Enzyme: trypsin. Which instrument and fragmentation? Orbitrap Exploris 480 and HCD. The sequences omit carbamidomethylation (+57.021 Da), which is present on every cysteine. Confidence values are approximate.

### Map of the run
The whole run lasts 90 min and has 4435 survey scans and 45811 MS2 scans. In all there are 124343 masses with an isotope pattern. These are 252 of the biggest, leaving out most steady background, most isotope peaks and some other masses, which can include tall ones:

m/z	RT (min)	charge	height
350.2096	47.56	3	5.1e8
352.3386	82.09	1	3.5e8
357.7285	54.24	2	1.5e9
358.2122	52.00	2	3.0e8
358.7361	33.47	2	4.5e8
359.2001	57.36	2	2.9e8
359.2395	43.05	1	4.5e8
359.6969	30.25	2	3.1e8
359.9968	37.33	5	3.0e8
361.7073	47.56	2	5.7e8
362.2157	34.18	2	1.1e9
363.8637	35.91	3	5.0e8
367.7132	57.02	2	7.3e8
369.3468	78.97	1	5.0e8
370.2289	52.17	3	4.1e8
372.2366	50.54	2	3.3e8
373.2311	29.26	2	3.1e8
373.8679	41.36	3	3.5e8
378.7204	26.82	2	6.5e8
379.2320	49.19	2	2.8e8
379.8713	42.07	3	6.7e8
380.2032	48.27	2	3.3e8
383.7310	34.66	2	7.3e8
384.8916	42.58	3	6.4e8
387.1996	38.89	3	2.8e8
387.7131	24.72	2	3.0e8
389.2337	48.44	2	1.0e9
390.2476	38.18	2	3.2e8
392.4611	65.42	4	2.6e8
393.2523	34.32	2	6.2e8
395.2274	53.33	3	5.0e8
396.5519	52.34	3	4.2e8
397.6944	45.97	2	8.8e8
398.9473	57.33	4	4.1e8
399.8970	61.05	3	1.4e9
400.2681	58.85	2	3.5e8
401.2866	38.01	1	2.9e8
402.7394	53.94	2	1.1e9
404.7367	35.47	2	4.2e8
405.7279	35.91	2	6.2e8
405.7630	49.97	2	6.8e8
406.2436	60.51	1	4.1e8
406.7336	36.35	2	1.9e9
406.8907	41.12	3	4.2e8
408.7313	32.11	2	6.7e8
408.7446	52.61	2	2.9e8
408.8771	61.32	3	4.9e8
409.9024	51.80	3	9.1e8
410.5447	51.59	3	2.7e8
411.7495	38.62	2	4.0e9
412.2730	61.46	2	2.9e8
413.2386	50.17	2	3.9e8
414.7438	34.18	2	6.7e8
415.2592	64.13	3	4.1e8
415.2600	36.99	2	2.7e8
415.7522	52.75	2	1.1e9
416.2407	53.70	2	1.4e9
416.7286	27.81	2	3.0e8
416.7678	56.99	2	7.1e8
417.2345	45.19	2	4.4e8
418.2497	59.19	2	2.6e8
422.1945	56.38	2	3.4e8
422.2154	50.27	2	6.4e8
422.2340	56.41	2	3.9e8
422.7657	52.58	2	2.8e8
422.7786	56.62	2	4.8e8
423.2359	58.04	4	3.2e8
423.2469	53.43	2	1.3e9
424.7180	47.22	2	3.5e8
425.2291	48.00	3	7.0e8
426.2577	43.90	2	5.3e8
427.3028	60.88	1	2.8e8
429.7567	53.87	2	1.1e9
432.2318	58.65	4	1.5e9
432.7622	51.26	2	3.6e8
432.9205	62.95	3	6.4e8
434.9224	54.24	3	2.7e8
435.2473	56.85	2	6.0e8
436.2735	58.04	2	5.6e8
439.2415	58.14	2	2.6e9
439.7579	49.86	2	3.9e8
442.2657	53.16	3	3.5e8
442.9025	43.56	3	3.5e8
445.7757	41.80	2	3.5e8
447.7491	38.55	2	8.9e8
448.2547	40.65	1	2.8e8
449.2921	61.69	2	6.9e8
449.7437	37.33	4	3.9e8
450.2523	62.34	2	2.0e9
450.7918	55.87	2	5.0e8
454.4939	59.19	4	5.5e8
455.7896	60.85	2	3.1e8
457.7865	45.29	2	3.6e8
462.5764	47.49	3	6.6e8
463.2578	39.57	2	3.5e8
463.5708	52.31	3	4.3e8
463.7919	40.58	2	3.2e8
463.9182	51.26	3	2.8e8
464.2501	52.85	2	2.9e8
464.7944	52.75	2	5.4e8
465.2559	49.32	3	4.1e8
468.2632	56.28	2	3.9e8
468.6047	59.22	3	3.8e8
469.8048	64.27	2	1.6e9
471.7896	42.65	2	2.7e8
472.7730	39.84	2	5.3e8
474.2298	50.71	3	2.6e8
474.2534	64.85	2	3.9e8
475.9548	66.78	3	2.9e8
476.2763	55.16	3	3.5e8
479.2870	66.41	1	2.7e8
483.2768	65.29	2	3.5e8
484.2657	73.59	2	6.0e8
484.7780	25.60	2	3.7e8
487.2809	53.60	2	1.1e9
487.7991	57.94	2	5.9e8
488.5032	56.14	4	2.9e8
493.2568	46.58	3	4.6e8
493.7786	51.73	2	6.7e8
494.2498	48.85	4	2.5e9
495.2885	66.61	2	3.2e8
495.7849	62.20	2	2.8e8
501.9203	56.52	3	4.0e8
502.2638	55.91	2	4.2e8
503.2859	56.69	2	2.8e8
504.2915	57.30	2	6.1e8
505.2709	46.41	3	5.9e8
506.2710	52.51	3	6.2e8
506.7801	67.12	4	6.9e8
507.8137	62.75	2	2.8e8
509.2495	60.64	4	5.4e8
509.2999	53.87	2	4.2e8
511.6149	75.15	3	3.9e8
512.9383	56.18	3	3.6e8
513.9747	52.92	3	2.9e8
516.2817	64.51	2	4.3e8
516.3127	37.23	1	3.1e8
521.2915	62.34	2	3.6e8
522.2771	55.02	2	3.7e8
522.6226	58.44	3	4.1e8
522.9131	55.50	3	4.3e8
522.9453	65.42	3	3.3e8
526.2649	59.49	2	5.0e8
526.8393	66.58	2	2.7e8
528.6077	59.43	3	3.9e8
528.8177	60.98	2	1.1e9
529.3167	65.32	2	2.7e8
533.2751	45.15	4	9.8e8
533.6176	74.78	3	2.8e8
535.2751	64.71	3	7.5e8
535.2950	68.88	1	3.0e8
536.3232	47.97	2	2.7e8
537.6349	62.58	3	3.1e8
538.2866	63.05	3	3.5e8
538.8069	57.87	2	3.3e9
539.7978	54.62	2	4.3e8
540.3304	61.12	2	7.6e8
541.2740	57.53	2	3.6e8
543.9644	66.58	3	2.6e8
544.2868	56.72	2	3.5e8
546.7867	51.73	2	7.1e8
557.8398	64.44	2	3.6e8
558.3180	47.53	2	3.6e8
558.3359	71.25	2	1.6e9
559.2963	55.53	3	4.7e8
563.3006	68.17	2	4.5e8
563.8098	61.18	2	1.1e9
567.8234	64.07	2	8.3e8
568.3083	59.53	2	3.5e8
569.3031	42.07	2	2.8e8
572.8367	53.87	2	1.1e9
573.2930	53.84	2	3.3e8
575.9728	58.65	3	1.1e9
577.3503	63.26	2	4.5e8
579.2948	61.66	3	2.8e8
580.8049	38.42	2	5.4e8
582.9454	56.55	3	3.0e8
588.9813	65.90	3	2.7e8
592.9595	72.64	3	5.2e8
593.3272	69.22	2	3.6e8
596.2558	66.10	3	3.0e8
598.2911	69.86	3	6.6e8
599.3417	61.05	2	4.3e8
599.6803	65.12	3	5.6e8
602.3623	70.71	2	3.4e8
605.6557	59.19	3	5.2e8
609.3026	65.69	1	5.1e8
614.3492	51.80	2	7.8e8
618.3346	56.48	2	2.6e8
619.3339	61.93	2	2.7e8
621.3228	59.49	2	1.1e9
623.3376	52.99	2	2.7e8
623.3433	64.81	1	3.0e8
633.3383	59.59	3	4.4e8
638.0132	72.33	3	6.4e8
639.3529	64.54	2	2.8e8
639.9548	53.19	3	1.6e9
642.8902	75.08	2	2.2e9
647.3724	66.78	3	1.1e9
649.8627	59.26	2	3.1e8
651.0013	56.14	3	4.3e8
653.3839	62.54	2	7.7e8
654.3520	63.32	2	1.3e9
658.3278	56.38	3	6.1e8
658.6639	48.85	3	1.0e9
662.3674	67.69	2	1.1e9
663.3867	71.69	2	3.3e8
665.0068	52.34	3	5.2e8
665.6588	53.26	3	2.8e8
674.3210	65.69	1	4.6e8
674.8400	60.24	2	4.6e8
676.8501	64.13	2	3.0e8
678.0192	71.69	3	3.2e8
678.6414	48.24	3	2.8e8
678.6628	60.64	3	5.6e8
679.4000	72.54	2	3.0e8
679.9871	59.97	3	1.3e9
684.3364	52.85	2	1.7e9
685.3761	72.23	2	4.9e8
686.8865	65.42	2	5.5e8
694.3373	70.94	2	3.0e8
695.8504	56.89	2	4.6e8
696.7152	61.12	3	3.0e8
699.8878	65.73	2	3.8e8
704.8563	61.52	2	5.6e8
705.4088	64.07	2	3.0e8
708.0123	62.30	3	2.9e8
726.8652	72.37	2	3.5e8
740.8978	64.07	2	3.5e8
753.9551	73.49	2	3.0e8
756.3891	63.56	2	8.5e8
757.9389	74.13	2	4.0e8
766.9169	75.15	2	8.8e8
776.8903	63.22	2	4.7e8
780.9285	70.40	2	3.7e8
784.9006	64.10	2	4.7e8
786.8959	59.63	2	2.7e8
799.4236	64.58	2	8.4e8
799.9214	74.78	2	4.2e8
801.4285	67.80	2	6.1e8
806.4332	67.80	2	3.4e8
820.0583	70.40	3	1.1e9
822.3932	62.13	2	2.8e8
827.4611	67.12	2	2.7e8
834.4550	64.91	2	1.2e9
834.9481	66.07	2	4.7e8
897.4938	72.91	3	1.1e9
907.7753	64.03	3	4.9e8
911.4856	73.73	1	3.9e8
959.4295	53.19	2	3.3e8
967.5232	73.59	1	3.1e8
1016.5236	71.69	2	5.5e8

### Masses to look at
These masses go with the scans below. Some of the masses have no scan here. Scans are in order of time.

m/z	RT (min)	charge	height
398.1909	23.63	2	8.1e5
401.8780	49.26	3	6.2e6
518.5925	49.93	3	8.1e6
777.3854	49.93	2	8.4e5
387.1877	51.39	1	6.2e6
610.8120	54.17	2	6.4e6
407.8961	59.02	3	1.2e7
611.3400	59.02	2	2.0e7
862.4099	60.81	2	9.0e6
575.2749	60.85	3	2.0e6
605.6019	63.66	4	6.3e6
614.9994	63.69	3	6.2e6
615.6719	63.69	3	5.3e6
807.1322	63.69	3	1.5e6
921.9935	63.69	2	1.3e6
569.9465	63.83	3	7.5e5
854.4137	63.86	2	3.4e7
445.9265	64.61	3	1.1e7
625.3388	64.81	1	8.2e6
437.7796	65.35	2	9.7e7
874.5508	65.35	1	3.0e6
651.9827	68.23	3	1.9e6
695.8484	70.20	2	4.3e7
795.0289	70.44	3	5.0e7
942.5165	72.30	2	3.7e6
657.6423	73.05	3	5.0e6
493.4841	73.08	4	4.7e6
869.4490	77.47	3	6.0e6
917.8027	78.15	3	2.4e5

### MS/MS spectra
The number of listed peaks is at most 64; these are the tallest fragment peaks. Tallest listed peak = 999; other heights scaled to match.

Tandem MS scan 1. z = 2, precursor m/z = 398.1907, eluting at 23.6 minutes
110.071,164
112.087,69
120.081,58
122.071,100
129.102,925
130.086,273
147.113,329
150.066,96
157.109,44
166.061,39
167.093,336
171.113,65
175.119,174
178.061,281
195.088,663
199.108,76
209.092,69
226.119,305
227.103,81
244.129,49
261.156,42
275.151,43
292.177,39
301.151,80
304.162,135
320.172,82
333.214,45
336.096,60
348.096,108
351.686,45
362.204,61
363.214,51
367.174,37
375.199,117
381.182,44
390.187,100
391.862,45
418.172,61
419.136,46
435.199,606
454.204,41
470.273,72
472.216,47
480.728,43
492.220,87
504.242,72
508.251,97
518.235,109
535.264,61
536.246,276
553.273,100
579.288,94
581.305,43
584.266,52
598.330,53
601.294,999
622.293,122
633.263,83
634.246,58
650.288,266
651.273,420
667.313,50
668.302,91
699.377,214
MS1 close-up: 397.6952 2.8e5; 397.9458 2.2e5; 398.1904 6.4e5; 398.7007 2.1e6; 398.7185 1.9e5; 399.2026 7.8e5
Assigned peaks:
  175.12 y1 +R
  304.16 y2 +E
  375.20 y3 +A
  504.24 y4 +E
  601.29 y5 +P
  301.15 y5²⁺
  195.09 b2 +GH
  492.22 b5 +PEA
  157.11 y1-H2O
  584.27 y5-NH3
  167.09 a2
  435.20 int. HPEA
  110.07 immonium H
  112.09 immonium R-NH3
Putative IDs:
1. GHPEAER | firm

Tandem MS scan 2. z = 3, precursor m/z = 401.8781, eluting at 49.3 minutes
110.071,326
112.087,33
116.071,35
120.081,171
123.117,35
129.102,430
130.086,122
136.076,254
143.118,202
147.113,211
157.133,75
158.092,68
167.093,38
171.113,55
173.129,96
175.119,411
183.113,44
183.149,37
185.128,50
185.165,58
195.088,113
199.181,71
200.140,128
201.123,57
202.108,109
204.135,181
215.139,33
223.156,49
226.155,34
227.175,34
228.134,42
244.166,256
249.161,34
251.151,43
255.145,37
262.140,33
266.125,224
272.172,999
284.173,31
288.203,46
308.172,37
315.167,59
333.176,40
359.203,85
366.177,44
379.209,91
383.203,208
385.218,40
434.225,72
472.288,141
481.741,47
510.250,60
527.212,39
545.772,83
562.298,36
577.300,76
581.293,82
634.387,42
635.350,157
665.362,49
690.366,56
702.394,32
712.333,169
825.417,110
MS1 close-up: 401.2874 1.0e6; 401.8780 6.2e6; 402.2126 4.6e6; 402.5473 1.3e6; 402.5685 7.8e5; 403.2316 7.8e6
Assigned peaks:
  147.11 y1 +K
  204.14 y2 +G
  333.18 y3 +E
  167.09 y3²⁺
  434.23 y4 +T
  581.29 y5 +F
  712.33 y6 +M
  825.42 y7 +I
  481.74 y8²⁺ +H
  510.25 y9²⁺ +G
  545.77 y10²⁺ +A
  185.13 b2 +IA
  379.21 b4 +GH
  129.10 y1-H2O
  130.09 y1-NH3
  315.17 y3-H2O
  157.13 a2
  266.13 int. AGH
  308.17 int. GHI
  110.07 immonium H
  120.08 immonium F
Putative IDs:
1. IAGHIMFTEGK | firm

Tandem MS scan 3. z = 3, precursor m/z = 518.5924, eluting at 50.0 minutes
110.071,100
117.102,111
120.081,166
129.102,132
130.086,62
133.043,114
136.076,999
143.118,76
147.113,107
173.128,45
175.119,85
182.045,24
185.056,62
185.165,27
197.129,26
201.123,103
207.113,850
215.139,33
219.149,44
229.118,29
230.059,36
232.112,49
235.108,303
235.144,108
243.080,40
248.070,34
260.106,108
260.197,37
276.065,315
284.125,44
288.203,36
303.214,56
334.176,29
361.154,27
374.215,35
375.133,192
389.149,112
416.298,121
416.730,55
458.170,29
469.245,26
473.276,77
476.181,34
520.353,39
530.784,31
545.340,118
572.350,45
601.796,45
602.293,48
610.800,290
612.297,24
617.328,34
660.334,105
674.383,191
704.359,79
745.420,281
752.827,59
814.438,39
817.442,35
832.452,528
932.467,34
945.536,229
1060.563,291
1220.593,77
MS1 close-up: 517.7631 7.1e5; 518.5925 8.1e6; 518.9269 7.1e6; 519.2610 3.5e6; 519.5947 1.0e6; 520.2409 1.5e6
Assigned peaks:
  147.11 y1 +K
  303.21 y2 +R
  416.30 y3 +I
  545.34 y4 +E
  674.38 y5 +E
  745.42 y6 +A
  832.45 y7 +S
  416.73 y7²⁺
  945.54 y8 +L
  473.28 y8²⁺
  1060.56 y9 +D
  530.78 y9²⁺
  1220.59 y10 +C
  610.80 y10²⁺
  660.33 y11²⁺ +V
  235.11 b2 +AY
  334.18 b3 +V
  129.10 y1-H2O
  130.09 y1-NH3
  814.44 y7-H2O
  601.80 y10-H2O²⁺
  602.29 y10-NH3²⁺
  207.11 a2
  173.13 int. LS-CO
  201.12 int. LS
  229.12 int. DL
  232.11 int. VC-CO
  248.07 int. CD-CO
  260.11 int. VC
  276.07 int. CD
  375.13 int. VCD
  389.15 int. CDL
  476.18 int. CDLS
  133.04 immonium C(cam)
  136.08 immonium Y
Putative IDs:
1. AYVCDLSAEEIRK | firm

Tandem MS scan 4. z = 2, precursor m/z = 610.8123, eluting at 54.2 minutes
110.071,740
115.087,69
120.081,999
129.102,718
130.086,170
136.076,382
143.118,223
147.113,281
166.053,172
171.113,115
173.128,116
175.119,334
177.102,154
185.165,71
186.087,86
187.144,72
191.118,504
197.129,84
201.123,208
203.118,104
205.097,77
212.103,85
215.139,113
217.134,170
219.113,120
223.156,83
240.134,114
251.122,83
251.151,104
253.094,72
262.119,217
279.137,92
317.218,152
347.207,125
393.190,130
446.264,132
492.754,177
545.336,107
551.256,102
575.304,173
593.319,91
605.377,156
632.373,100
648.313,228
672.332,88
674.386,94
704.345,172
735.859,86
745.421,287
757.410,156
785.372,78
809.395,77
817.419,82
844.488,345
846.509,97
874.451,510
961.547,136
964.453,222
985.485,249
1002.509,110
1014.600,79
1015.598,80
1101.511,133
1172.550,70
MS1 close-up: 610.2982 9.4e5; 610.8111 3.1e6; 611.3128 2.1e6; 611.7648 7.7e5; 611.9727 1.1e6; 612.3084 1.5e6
Assigned peaks:
  147.11 y1 +K
  317.22 y3 +GL
  446.26 y4 +E
  575.30 y5 +E
  704.35 y6 +E
  874.45 y8 +GL
  1002.51 y9 +Q
  219.11 b2 +AF
  129.10 y1-H2O
  130.09 y1-NH3
  985.49 y9-NH3
  492.75 y9-H2O²⁺
  191.12 a2
  120.08 immonium F
Putative IDs:
1. AFQGLEEEGLK | firm

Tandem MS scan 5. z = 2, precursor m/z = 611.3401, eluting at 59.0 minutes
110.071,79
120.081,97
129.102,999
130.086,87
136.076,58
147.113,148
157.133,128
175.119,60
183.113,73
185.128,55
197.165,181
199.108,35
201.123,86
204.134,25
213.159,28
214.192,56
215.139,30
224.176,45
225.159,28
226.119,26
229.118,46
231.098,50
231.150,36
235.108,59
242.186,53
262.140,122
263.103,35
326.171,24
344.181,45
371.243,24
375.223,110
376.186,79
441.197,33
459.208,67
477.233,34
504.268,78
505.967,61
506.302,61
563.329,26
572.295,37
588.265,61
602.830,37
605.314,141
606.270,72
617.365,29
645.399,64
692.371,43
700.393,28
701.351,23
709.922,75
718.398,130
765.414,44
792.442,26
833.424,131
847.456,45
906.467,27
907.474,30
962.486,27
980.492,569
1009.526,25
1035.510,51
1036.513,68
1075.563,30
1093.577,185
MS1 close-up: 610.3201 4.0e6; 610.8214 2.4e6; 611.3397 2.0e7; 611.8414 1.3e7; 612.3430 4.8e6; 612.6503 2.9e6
Assigned peaks:
  147.11 y1 +K
  262.14 y2 +D
  375.22 y3 +L
  504.27 y4 +E
  605.31 y5 +T
  718.40 y6 +I
  833.42 y7 +D
  980.49 y8 +F
  1093.58 y9 +I
  242.19 b2 +KI
  617.37 b5 +FDI
  847.46 b7 +TE
  1075.56 b9 +LD
  129.10 y1-H2O
  130.09 y1-NH3
  962.49 y8-H2O
  224.18 b2-H2O
  225.16 b2-NH3
  371.24 b3-H2O
  214.19 a2
  602.83 parent-NH3²⁺
  201.12 int. DI-CO
  215.14 int. IT
  229.12 int. DI
  231.10 int. TE
  235.11 int. FD-CO
  263.10 int. FD
  326.17 int. ITE-H2O
  344.18 int. ITE
  376.19 int. IFD
  459.21 int. DITE
  477.23 int. FDIT
  120.08 immonium F
Putative IDs:
1. KIFDITELDK | firm

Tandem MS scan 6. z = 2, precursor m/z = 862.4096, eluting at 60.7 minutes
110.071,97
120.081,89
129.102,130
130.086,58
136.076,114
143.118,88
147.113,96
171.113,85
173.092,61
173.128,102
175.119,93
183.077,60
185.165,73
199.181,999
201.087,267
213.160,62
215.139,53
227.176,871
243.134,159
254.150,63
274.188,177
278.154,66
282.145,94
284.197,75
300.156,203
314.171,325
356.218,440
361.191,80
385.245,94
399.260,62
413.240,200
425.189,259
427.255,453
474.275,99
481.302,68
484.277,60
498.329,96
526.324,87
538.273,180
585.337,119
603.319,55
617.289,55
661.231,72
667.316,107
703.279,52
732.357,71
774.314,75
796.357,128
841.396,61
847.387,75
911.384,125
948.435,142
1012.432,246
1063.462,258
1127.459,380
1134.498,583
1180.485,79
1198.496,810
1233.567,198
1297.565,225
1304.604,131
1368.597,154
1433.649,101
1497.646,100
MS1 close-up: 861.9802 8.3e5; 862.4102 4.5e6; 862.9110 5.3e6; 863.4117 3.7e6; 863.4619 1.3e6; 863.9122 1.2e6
Assigned peaks:
  147.11 y1 +K
  278.15 y2 +M
  425.19 y3 +M(ox)
  538.27 y4 +L
  667.32 y5 +E
  796.36 y6 +E
  911.38 y7 +D
  1012.43 y8 +T
  1127.46 y9 +D
  1198.50 y10 +A
  1297.57 y11 +V
  1368.60 y12 +A
  1497.65 y13 +E
  227.18 b2 +LL
  356.22 b3 +E
  427.26 b4 +A
  526.32 b5 +V
  129.10 y1-H2O
  130.09 y1-NH3
  361.19 y3-CH4SO
  474.28 y4-CH4SO
  603.32 y5-CH4SO
  732.36 y6-CH4SO
  847.39 y7-CH4SO
  948.44 y8-CH4SO
  1063.46 y9-CH4SO
  1134.50 y10-CH4SO
  1180.49 y10-H2O
  1233.57 y11-CH4SO
  1304.60 y12-CH4SO
  1433.65 y13-CH4SO
  199.18 a2
  399.26 a4
  498.33 a5
  143.12 int. AV-CO
  171.11 int. AV
  173.09 int. EA-CO
  183.08 int. EA-H2O
  201.09 int. EA
  215.14 int. LE-CO
  243.13 int. LE
  282.15 int. EAV-H2O
  300.16 int. EAV
  314.17 int. LEA
  413.24 int. LEAV
Putative IDs:
1. LLEAVADTDEELM(ox)MK | good
2. LLEAVADTDEELMM(ox)K | speculative

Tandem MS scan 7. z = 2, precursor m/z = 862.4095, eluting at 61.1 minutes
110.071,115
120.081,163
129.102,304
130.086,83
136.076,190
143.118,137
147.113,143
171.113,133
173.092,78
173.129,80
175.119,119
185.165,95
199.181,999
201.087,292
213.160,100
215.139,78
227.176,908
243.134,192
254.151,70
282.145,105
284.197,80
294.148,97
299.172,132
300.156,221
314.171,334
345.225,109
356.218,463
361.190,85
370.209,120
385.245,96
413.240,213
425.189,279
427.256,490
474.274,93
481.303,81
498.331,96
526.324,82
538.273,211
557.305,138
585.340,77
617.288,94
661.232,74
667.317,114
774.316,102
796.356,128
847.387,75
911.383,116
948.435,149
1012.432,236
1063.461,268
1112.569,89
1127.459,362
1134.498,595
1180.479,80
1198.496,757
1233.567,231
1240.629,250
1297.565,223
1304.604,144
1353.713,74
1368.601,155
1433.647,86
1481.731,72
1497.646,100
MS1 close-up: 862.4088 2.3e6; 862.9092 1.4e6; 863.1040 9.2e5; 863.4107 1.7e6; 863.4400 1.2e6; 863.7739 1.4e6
Same precursor as scan 6 and at about the same time. A modification may sit on another residue here, which would move the fragments between the two sites. Recurring here: that scan's y6, y7, y8, y9, y10, y11, y12 and y13.
Assigned peaks:
  147.11 y1 +K
  294.15 y2 +M(ox)
  425.19 y3 +M
  538.27 y4 +L
  667.32 y5 +E
  796.36 y6 +E
  911.38 y7 +D
  1012.43 y8 +T
  1127.46 y9 +D
  1198.50 y10 +A
  1297.57 y11 +V
  1368.60 y12 +A
  1497.65 y13 +E
  227.18 b2 +LL
  356.22 b3 +E
  427.26 b4 +A
  526.32 b5 +V
  129.10 y1-H2O
  130.09 y1-NH3
  361.19 y3-CH4SO
  474.27 y4-CH4SO
  847.39 y7-CH4SO
  948.44 y8-CH4SO
  1063.46 y9-CH4SO
  1134.50 y10-CH4SO
  1180.48 y10-H2O
  1233.57 y11-CH4SO
  1304.60 y12-CH4SO
  1433.65 y13-CH4SO
  199.18 a2
  498.33 a5
  143.12 int. AV-CO
  171.11 int. AV
  173.09 int. EA-CO
  201.09 int. EA
  215.14 int. LE-CO
  243.13 int. LE
  282.15 int. EAV-H2O
  300.16 int. EAV
  314.17 int. LEA
  413.24 int. LEAV
Putative IDs:
1. LLEAVADTDEELMM(ox)K | good

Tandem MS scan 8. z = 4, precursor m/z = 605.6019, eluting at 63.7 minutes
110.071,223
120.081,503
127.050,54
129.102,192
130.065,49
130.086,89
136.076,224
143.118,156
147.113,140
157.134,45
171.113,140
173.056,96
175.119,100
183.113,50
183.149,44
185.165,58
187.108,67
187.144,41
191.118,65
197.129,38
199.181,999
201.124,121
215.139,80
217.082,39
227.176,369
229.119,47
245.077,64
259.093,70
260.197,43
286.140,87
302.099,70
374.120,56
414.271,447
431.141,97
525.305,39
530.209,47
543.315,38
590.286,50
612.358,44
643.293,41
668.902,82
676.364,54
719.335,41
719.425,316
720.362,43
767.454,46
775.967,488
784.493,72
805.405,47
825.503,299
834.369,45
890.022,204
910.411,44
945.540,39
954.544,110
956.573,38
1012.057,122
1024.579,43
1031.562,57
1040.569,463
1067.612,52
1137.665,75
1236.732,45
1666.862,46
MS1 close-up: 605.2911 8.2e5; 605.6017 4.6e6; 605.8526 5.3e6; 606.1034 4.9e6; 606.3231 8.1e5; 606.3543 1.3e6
Assigned peaks:
  147.11 y1 +K
  260.20 y2 +L
  414.27 y4 +PG
  543.32 y5 +E
  784.49 y7 +KL
  1067.61 y10 +PAD
  612.36 y11²⁺ +R
  668.90 y12²⁺ +I
  719.43 y13²⁺ +T
  775.97 y14²⁺ +L
  825.50 y15²⁺ +V
  890.02 y16²⁺ +E
  954.54 y17²⁺ +E
  1012.06 y18²⁺ +D
  1040.57 y19²⁺ +G
  227.18 b2 +LI
  129.10 y1-H2O
  130.09 y1-NH3
  525.31 y5-H2O
  945.54 y17-H2O²⁺
  1031.56 y19-H2O²⁺
  199.18 a2
  143.12 int. IG-CO
  171.11 int. IG
  173.06 int. GD
  187.14 int. LT-CO
  197.13 int. LT-H2O
  201.12 int. EV-CO
  215.14 int. LT
  217.08 int. DE-CO
  229.12 int. EV
  245.08 int. DE
  259.09 int. EE
  286.14 int. IGD
  302.10 int. GDE
  374.12 int. DEE
  431.14 int. GDEE
Putative IDs:
1. LIIGDEEVLTIRPADKLEPGLK | firm

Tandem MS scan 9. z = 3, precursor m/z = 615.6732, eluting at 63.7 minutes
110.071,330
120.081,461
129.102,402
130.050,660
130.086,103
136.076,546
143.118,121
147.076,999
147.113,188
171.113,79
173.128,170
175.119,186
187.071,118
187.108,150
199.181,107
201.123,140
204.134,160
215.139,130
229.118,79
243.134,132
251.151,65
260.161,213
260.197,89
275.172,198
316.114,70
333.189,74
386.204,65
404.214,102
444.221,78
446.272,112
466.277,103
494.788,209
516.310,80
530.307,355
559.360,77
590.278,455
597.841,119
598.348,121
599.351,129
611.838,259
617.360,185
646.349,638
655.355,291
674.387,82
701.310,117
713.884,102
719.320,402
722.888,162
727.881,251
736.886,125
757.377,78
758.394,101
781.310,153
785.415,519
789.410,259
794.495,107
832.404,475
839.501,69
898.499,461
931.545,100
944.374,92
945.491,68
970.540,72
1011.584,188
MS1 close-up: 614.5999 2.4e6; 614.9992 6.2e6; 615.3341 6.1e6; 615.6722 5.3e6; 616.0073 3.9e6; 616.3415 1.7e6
Assigned peaks:
  147.11 y1 +K
  204.13 y2 +G
  275.17 y3 +A
  404.21 y4 +E
  590.28 y6 +GE
  719.32 y7 +E
  832.40 y8 +L
  945.49 y9 +I
  599.35 b6
  785.42 b8 +AD
  898.50 b9 +L
  1011.58 b10 +I
  129.10 y1-H2O
  130.09 y1-NH3
  187.11 y2-NH3
  386.20 y4-H2O
  701.31 y7-H2O
  316.11 int. EGE
Putative IDs:
1. KATQGLADLILEGEEAGK isolated at M+2 | good

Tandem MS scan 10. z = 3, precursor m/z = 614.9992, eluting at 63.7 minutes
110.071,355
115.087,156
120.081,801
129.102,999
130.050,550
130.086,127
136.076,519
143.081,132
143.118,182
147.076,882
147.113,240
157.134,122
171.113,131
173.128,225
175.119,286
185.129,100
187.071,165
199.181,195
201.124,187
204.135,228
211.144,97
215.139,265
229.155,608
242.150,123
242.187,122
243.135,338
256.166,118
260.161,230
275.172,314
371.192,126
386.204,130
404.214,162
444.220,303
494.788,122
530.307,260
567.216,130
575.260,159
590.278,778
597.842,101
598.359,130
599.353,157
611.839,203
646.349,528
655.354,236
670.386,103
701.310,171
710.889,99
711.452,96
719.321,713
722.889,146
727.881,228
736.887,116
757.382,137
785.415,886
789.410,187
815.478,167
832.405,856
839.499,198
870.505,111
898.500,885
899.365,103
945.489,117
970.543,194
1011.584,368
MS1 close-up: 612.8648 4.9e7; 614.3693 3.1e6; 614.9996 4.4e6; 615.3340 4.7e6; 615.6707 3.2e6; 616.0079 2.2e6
Assigned peaks:
  147.11 y1 +K
  204.14 y2 +G
  275.17 y3 +A
  404.21 y4 +E
  590.28 y6 +GE
  719.32 y7 +E
  832.41 y8 +L
  945.49 y9 +I
  599.35 b6
  670.39 b7 +A
  785.42 b8 +D
  898.50 b9 +L
  1011.58 b10 +I
  129.10 y1-H2O
  130.09 y1-NH3
  386.20 y4-H2O
  701.31 y7-H2O
  870.51 a9
  242.15 int. GLA
Putative IDs:
1. KATQGLADLILEGEEAGK | firm

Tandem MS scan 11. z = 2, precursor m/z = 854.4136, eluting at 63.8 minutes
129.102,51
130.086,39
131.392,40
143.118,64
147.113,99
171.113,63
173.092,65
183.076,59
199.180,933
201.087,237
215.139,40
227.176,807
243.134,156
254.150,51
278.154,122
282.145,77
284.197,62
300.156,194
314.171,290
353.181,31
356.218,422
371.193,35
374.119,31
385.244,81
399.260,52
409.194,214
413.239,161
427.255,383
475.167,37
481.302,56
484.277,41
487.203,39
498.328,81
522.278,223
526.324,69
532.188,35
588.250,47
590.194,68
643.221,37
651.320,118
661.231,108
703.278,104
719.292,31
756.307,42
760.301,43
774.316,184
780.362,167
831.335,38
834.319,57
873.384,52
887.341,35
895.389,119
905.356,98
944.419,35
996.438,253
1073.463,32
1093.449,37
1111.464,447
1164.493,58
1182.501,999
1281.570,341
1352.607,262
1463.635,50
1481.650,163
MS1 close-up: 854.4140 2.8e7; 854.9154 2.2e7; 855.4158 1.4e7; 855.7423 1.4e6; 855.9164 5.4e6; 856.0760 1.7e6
Relative to scan 7, the neutral mass is about 15.99 Da lighter. The peaks in common include scan 7's b2, b3, b4, b5 and y1. Moved by the same mass: scan 7's y2 to 278.15, y3 to 409.19, y4 to 522.28, y5 to 651.32, y6 to 780.36.
Assigned peaks:
  147.11 y1 +K
  278.15 y2 +M
  409.19 y3 +M
  522.28 y4 +L
  651.32 y5 +E
  780.36 y6 +E
  895.39 y7 +D
  996.44 y8 +T
  1111.46 y9 +D
  1182.50 y10 +A
  1281.57 y11 +V
  1352.61 y12 +A
  1481.65 y13 +E
  227.18 b2 +LL
  356.22 b3 +E
  427.26 b4 +A
  526.32 b5 +V
  129.10 y1-H2O
  130.09 y1-NH3
  1093.45 y9-H2O
  1164.49 y10-H2O
  1463.64 y13-H2O
  199.18 a2
  399.26 a4
  498.33 a5
  143.12 int. AV-CO
  171.11 int. AV
  173.09 int. EA-CO
  183.08 int. EA-H2O
  201.09 int. EA
  215.14 int. LE-CO
  243.13 int. LE
  282.15 int. EAV-H2O
  300.16 int. EAV
  314.17 int. LEA
  371.19 int. EAVA
  374.12 int. DEE
  413.24 int. LEAV
  475.17 int. TDEE
  487.20 int. DEEL
Putative IDs:
1. LLEAVADTDEELMMK | firm

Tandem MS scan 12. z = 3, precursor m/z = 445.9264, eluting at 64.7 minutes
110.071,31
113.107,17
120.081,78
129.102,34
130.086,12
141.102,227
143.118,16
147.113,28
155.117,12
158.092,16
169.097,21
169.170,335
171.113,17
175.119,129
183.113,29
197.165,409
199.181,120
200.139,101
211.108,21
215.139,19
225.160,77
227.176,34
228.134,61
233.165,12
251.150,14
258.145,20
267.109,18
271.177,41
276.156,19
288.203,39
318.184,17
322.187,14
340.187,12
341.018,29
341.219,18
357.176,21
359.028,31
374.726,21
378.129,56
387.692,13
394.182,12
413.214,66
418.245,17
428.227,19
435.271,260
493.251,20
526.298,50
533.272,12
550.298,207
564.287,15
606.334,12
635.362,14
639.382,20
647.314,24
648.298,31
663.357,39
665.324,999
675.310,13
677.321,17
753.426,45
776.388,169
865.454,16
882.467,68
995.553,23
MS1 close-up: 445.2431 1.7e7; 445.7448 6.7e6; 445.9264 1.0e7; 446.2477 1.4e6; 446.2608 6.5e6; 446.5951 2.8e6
Assigned peaks:
  147.11 y1 +K
  276.16 y2 +E
  413.21 y3 +H
  526.30 y4 +L
  639.38 y5 +I
  753.43 y6 +N
  882.47 y7 +E
  995.55 y8 +L
  227.18 b2 +LL
  341.22 b3 +N
  129.10 y1-H2O
  130.09 y1-NH3
  258.15 y2-H2O
  199.18 a2
  110.07 immonium H
Putative IDs:
1. LLNLENILHEK | good

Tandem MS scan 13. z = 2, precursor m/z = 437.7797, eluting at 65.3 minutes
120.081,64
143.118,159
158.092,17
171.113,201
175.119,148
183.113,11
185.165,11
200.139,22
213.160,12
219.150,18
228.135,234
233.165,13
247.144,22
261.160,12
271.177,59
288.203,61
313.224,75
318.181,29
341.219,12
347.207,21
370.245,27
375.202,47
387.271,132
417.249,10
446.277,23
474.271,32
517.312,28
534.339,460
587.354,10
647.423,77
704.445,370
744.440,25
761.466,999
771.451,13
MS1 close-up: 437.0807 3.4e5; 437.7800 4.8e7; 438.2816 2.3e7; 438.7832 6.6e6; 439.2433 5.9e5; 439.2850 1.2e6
Assigned peaks:
  175.12 y1 +R
  288.20 y2 +L
  387.27 y3 +V
  534.34 y4 +F
  647.42 y5 +L
  704.45 y6 +G
  761.47 y7 +G
  171.11 b2 +LG
  228.14 b3 +G
  341.22 b4 +L
  587.35 b6 +FV
  158.09 y1-NH3
  271.18 y2-NH3
  370.25 y3-NH3
  517.31 y4-NH3
  744.44 y7-NH3
  143.12 a2
  200.14 a3
  313.22 a4
  185.17 int. VL-CO
  213.16 int. VL
  219.15 int. FV-CO
  233.17 int. LF-CO
  247.14 int. FV
  261.16 int. LF
  318.18 int. GLF
  375.20 int. GGLF
  417.25 int. GLFV
  120.08 immonium F
Putative IDs:
1. LGGLFVLR | firm

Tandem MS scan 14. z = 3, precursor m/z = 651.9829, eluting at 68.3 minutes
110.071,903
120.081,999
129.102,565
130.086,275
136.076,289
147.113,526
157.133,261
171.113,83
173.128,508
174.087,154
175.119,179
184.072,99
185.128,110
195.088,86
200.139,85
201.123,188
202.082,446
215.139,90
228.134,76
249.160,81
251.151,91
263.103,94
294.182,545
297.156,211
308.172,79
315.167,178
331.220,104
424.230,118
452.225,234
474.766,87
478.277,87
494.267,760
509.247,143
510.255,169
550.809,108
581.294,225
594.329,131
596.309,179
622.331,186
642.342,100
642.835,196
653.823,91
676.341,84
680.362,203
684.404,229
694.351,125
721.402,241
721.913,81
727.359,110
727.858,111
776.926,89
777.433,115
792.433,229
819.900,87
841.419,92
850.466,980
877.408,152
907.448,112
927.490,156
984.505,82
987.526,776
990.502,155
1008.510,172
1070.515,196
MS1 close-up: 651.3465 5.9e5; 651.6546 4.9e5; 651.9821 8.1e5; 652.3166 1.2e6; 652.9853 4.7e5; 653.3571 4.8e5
Assigned peaks:
  175.12 y1 +R
  331.22 y2 +R
  474.77 y7²⁺
  596.31 y10²⁺ +AGD
  653.82 y11²⁺ +D
  727.36 y12²⁺ +F
  819.90 y14²⁺ +NA
  877.41 y15²⁺ +D
  201.12 b2 +SL
  173.13 a2
  120.08 immonium F
  727.86 y12²⁺ isotope
Putative IDs:
1. SLDNAFDAGDLLEFDRR | good

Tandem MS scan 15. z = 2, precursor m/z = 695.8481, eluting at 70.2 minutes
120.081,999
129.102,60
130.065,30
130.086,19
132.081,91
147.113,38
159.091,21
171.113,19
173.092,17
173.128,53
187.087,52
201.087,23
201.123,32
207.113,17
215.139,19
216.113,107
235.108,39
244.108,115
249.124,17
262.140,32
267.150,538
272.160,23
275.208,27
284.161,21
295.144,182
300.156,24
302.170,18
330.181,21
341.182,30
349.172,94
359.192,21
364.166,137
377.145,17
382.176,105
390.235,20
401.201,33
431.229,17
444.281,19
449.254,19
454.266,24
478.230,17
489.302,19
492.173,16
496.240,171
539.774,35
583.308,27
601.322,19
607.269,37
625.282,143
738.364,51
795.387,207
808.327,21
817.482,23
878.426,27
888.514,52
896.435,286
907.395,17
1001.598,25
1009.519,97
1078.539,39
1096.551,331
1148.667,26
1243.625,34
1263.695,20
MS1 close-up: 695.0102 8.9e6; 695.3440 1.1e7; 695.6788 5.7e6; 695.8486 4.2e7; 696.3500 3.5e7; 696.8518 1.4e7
Assigned peaks:
  147.11 y1 +K
  262.14 y2 +D
  349.17 y3 +S
  496.24 y4 +F
  625.28 y5 +E
  738.36 y6 +I
  795.39 y7 +G
  896.44 y8 +T
  1009.52 y9 +L
  1096.55 y10 +S
  1243.63 y11 +F
  295.14 b2 +FF
  382.18 b3 +S
  129.10 y1-H2O
  130.09 y1-NH3
  478.23 y4-H2O
  607.27 y5-H2O
  878.43 y8-H2O
  1078.54 y10-H2O
  539.77 y10-H2O²⁺
  364.17 b3-H2O
  267.15 a2
  171.11 int. GI
  173.13 int. SL-CO
  201.12 int. SL
  207.11 int. FS-CO
  215.14 int. LT
  235.11 int. FS
  272.16 int. LTG
  284.16 int. SLT-H2O
  300.16 int. GIE
  302.17 int. SLT
  359.19 int. SLTG
  401.20 int. TGIE
  120.08 immonium F
Putative IDs:
1. FFSLTGIEFSDK | firm
Looks chimeric with: GWAEDGGFDFLATNIVDKK, charge 3, m/z 695.01; its peaks: b2 244.11, y2 275.21, y3 390.24, y4 489.30, y7 817.48, y8 888.51, y9 1001.60, y10 1148.67, y11 1263.70

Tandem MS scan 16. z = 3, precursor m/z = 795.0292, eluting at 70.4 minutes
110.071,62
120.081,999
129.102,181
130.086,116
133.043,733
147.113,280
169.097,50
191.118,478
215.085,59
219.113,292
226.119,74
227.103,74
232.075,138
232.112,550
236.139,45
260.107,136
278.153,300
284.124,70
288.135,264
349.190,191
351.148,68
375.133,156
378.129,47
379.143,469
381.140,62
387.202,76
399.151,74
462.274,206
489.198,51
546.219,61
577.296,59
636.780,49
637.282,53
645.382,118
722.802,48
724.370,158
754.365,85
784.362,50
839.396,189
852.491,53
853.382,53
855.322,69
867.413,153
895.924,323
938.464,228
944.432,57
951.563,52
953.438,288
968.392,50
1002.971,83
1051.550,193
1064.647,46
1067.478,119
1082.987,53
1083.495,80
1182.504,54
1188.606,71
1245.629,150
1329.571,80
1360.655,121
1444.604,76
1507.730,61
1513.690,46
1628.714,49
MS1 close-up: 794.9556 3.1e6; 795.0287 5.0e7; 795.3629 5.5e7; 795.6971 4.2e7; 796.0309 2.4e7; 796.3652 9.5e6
Assigned peaks:
  147.11 y1 +K
  278.15 y2 +M
  349.19 y3 +A
  462.27 y4 +L
  577.30 y5 +D
  724.37 y6 +F
  839.40 y7 +D
  938.46 y8 +V
  1051.55 y9 +L
  1188.61 y10 +H
  1245.63 y11 +G
  1360.66 y12 +D
  1507.73 y13 +F
  754.37 y13²⁺
  867.41 y15²⁺ +PE
  895.92 y16²⁺ +G
  953.44 y17²⁺ +D
  1002.97 y18²⁺ +V
  1082.99 y19²⁺ +C
  219.11 b2 +FA
  379.14 b3 +C
  129.10 y1-H2O
  130.09 y1-NH3
  944.43 y17-H2O²⁺
  191.12 a2
  351.15 a3
  227.10 int. PE
  232.08 int. AC
  232.11 int. CV-CO
  260.11 int. CV
  284.12 int. GPE
  375.13 int. CVD
  378.13 int. DFD
  399.15 int. DGPE
  489.20 int. PEFD
  546.22 int. PEFDG
  110.07 immonium H
  120.08 immonium F
  133.04 immonium C(cam)
  1083.50 y19²⁺ isotope
Putative IDs:
1. FACVDGPEFDGHLVDFDLAMK | firm

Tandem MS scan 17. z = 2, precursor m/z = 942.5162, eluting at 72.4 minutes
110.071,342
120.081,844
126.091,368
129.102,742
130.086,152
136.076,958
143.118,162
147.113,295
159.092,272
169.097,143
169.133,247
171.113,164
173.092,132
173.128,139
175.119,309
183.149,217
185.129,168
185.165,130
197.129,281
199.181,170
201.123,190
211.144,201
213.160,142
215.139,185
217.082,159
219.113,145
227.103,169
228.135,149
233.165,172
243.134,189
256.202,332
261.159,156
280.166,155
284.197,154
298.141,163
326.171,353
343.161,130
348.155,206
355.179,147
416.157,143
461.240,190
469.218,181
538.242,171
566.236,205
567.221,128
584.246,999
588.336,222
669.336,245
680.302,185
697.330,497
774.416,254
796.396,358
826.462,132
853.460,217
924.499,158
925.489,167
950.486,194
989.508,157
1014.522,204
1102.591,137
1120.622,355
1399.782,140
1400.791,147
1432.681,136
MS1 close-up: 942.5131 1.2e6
Assigned peaks:
  219.11 b2 +FA
  348.16 b3 +E
  461.24 b4 +L
  853.46 b8
  1120.62 b11 +PGL
  173.09 y2-H2O
  1399.78 b14-H2O
  110.07 immonium H
  120.08 immonium F
  136.08 immonium Y
  1400.79 b14-H2O isotope
Putative IDs:
1. FAELLAAHPGLPVTYIAT | tentative

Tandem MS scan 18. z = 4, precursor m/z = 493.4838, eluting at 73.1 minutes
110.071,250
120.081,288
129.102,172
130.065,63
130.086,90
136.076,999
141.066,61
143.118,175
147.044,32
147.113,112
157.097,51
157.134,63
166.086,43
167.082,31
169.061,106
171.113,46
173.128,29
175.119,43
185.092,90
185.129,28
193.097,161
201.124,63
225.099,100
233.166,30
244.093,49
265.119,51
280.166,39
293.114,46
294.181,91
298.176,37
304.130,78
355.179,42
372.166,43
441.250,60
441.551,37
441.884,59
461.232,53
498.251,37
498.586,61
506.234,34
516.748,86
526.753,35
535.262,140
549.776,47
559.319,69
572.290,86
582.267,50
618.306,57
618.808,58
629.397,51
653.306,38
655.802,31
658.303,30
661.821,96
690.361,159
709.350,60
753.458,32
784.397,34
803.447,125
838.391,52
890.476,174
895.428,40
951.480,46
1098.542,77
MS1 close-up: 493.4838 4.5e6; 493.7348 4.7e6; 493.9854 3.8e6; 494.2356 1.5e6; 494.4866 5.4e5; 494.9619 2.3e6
Assigned peaks:
  147.11 y1 +K
  294.18 y2 +F
  441.25 y3 +F
  572.29 y4 +M
  709.35 y5 +H
  355.18 y5²⁺
  838.39 y6 +E
  951.48 y7 +I
  1098.54 y8 +F
  549.78 y8²⁺
  618.31 y9²⁺ +H
  661.82 y10²⁺ +S
  441.55 y10³⁺
  498.25 y12³⁺ +GI
  129.10 y1-H2O
  130.09 y1-NH3
  653.31 y10-NH3²⁺
  169.06 b2-H2O
  143.12 int. GI-CO
  171.11 int. GI
  173.13 int. IS-CO
  201.12 int. IS
  225.10 int. SH
  265.12 int. YE-CO
  293.11 int. YE
  372.17 int. SHF
  110.07 immonium H
  120.08 immonium F
  136.08 immonium Y
  441.88 y10³⁺ isotope
  498.59 y12³⁺ isotope
  618.81 y9²⁺ isotope
Putative IDs:
1. EGYEGISHFIEHMFFK | firm

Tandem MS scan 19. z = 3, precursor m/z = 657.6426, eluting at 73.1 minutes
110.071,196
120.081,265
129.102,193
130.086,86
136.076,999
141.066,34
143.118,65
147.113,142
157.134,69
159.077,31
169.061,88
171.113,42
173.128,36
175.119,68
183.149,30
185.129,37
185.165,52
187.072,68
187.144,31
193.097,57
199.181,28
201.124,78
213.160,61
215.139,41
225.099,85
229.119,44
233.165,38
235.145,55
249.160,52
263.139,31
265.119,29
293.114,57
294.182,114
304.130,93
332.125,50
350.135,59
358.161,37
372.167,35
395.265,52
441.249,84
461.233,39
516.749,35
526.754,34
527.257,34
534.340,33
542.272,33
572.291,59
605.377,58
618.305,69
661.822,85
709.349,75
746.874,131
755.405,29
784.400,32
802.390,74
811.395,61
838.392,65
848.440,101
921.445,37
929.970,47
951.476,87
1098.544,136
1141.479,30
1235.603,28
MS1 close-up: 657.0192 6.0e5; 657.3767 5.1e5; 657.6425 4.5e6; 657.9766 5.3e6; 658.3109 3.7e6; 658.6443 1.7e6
Same neutral mass as scan 18, at another charge and at about the same time. Recurring here: that scan's y3, y4, y5, y6, y7, y8, y9²⁺ and y10²⁺.
Assigned peaks:
  147.11 y1 +K
  294.18 y2 +F
  441.25 y3 +F
  572.29 y4 +M
  709.35 y5 +H
  838.39 y6 +E
  951.48 y7 +I
  1098.54 y8 +F
  1235.60 y9 +H
  618.31 y9²⁺
  661.82 y10²⁺ +S
  746.87 y12²⁺ +GI
  811.40 y13²⁺ +E
  921.45 y15²⁺ +GY
  187.07 b2 +EG
  350.14 b3 +Y
  129.10 y1-H2O
  130.09 y1-NH3
  802.39 y13-H2O²⁺
  169.06 b2-H2O
  332.13 b3-H2O
  159.08 a2
  143.12 int. GI-CO
  171.11 int. GI
  173.13 int. IS-CO
  201.12 int. IS
  225.10 int. SH
  265.12 int. YE-CO
  293.11 int. YE
  372.17 int. SHF
  110.07 immonium H
  120.08 immonium F
  136.08 immonium Y
Putative IDs:
1. EGYEGISHFIEHMFFK | firm

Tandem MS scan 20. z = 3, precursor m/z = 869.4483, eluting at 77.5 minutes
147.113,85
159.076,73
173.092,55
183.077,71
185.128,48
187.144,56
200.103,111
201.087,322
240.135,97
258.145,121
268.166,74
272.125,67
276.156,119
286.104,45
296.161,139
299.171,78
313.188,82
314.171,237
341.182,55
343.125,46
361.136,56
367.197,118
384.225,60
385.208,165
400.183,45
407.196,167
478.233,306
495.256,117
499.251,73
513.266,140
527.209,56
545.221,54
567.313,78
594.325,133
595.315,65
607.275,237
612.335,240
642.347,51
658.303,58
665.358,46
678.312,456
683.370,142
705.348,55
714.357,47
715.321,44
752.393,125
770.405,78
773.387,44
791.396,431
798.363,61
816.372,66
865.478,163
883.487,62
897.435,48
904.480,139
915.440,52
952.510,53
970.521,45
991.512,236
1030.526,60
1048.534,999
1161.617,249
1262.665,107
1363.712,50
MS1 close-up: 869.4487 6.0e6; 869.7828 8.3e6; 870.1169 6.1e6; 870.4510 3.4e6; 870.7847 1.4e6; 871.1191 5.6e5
Assigned peaks:
  147.11 y1 +K
  276.16 y2 +E
  407.20 y3 +M
  478.23 y4 +A
  607.28 y5 +E
  678.31 y6 +A
  791.40 y7 +I
  904.48 y8 +L
  991.51 y9 +S
  1048.53 y10 +G
  1161.62 y11 +I
  1262.67 y12 +T
  1363.71 y13 +T
  201.09 b2 +EA
  314.17 b3 +I
  385.21 b4 +A
  513.27 b5 +Q
  612.34 b6 +V
  683.37 b7 +A
  770.41 b8 +S
  883.49 b9 +I
  970.52 b10 +S
  258.15 y2-H2O
  773.39 y7-H2O
  1030.53 y10-H2O
  183.08 b2-H2O
  296.16 b3-H2O
  367.20 b4-H2O
  495.26 b5-H2O
  594.33 b6-H2O
  665.36 b7-H2O
  752.39 b8-H2O
  865.48 b9-H2O
  952.51 b10-H2O
  173.09 a2
  159.08 int. AS
  185.13 int. AI
  200.10 int. AQ
  272.13 int. AEA
  299.17 int. AQV
  313.19 int. IAQ
  361.14 int. SASD
  384.23 int. AIAQ
Putative IDs:
1. EAIAQVASISASDTTIGSLIAEAMEK | firm

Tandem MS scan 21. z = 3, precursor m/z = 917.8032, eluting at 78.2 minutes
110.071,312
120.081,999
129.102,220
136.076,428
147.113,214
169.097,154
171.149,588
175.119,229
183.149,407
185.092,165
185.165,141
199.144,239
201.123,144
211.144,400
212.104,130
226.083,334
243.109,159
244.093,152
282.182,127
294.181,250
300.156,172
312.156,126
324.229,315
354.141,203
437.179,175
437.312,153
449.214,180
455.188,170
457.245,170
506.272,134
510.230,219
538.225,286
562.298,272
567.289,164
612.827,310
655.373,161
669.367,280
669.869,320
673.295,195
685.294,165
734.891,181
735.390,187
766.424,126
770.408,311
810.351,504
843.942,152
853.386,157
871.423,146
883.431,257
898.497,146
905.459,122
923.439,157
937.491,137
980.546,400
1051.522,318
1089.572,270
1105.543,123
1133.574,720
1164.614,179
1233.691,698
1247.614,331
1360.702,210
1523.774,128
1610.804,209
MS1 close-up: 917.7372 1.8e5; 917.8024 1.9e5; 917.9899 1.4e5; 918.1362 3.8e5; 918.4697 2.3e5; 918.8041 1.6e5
Assigned peaks:
  175.12 y1 +R
  510.23 y4 +GYD
  673.30 y5 +Y
  810.35 y6 +H
  923.44 y7 +I
  1133.57 y9 +PL
  567.29 y9²⁺
  1247.61 y10 +N
  1360.70 y11 +L
  1523.77 y12 +Y
  1610.80 y13 +S
  871.42 y14²⁺ +M
  1089.57 y18²⁺
  244.09 b2 +EN
  226.08 b2-H2O
  354.14 b3-H2O
  455.19 b4-H2O
  300.16 int. TTP
  324.23 int. PLL
  437.31 int. PLLL
  110.07 immonium H
  136.08 immonium Y
Putative IDs:
1. ENQTTPLLLMSYLNPLIHYGYDR | firm

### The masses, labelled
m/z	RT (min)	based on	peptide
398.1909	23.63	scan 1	GHPEAER
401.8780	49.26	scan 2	IAGHIMFTEGK
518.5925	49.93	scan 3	AYVCDLSAEEIRK
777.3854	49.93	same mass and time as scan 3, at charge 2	AYVCDLSAEEIRK
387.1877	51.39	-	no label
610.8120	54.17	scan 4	AFQGLEEEGLK
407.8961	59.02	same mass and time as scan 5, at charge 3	KIFDITELDK
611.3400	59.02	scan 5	KIFDITELDK
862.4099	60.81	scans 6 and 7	LLEAVADTDEELMM(ox)K
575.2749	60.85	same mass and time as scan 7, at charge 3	LLEAVADTDEELMM(ox)K
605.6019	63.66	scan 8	LIIGDEEVLTIRPADKLEPGLK
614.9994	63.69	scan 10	KATQGLADLILEGEEAGK
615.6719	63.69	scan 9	KATQGLADLILEGEEAGK isolated at M+2
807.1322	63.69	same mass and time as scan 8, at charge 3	LIIGDEEVLTIRPADKLEPGLK
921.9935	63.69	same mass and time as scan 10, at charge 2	KATQGLADLILEGEEAGK
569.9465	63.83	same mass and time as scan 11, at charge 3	LLEAVADTDEELMMK
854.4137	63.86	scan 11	LLEAVADTDEELMMK
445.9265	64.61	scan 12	LLNLENILHEK
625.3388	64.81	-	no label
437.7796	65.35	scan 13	LGGLFVLR
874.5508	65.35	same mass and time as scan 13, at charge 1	LGGLFVLR
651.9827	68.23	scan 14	SLDNAFDAGDLLEFDRR
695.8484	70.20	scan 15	FFSLTGIEFSDK
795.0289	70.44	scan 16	FACVDGPEFDGHLVDFDLAMK
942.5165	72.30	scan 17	FAELLAAHPGLPVTYIAT (only a guess)
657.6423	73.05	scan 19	EGYEGISHFIEHMFFK
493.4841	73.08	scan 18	EGYEGISHFIEHMFFK
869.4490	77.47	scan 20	EAIAQVASISASDTTIGSLIAEAMEK
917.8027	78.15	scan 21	ENQTTPLLLMSYLNPLIHYGYDR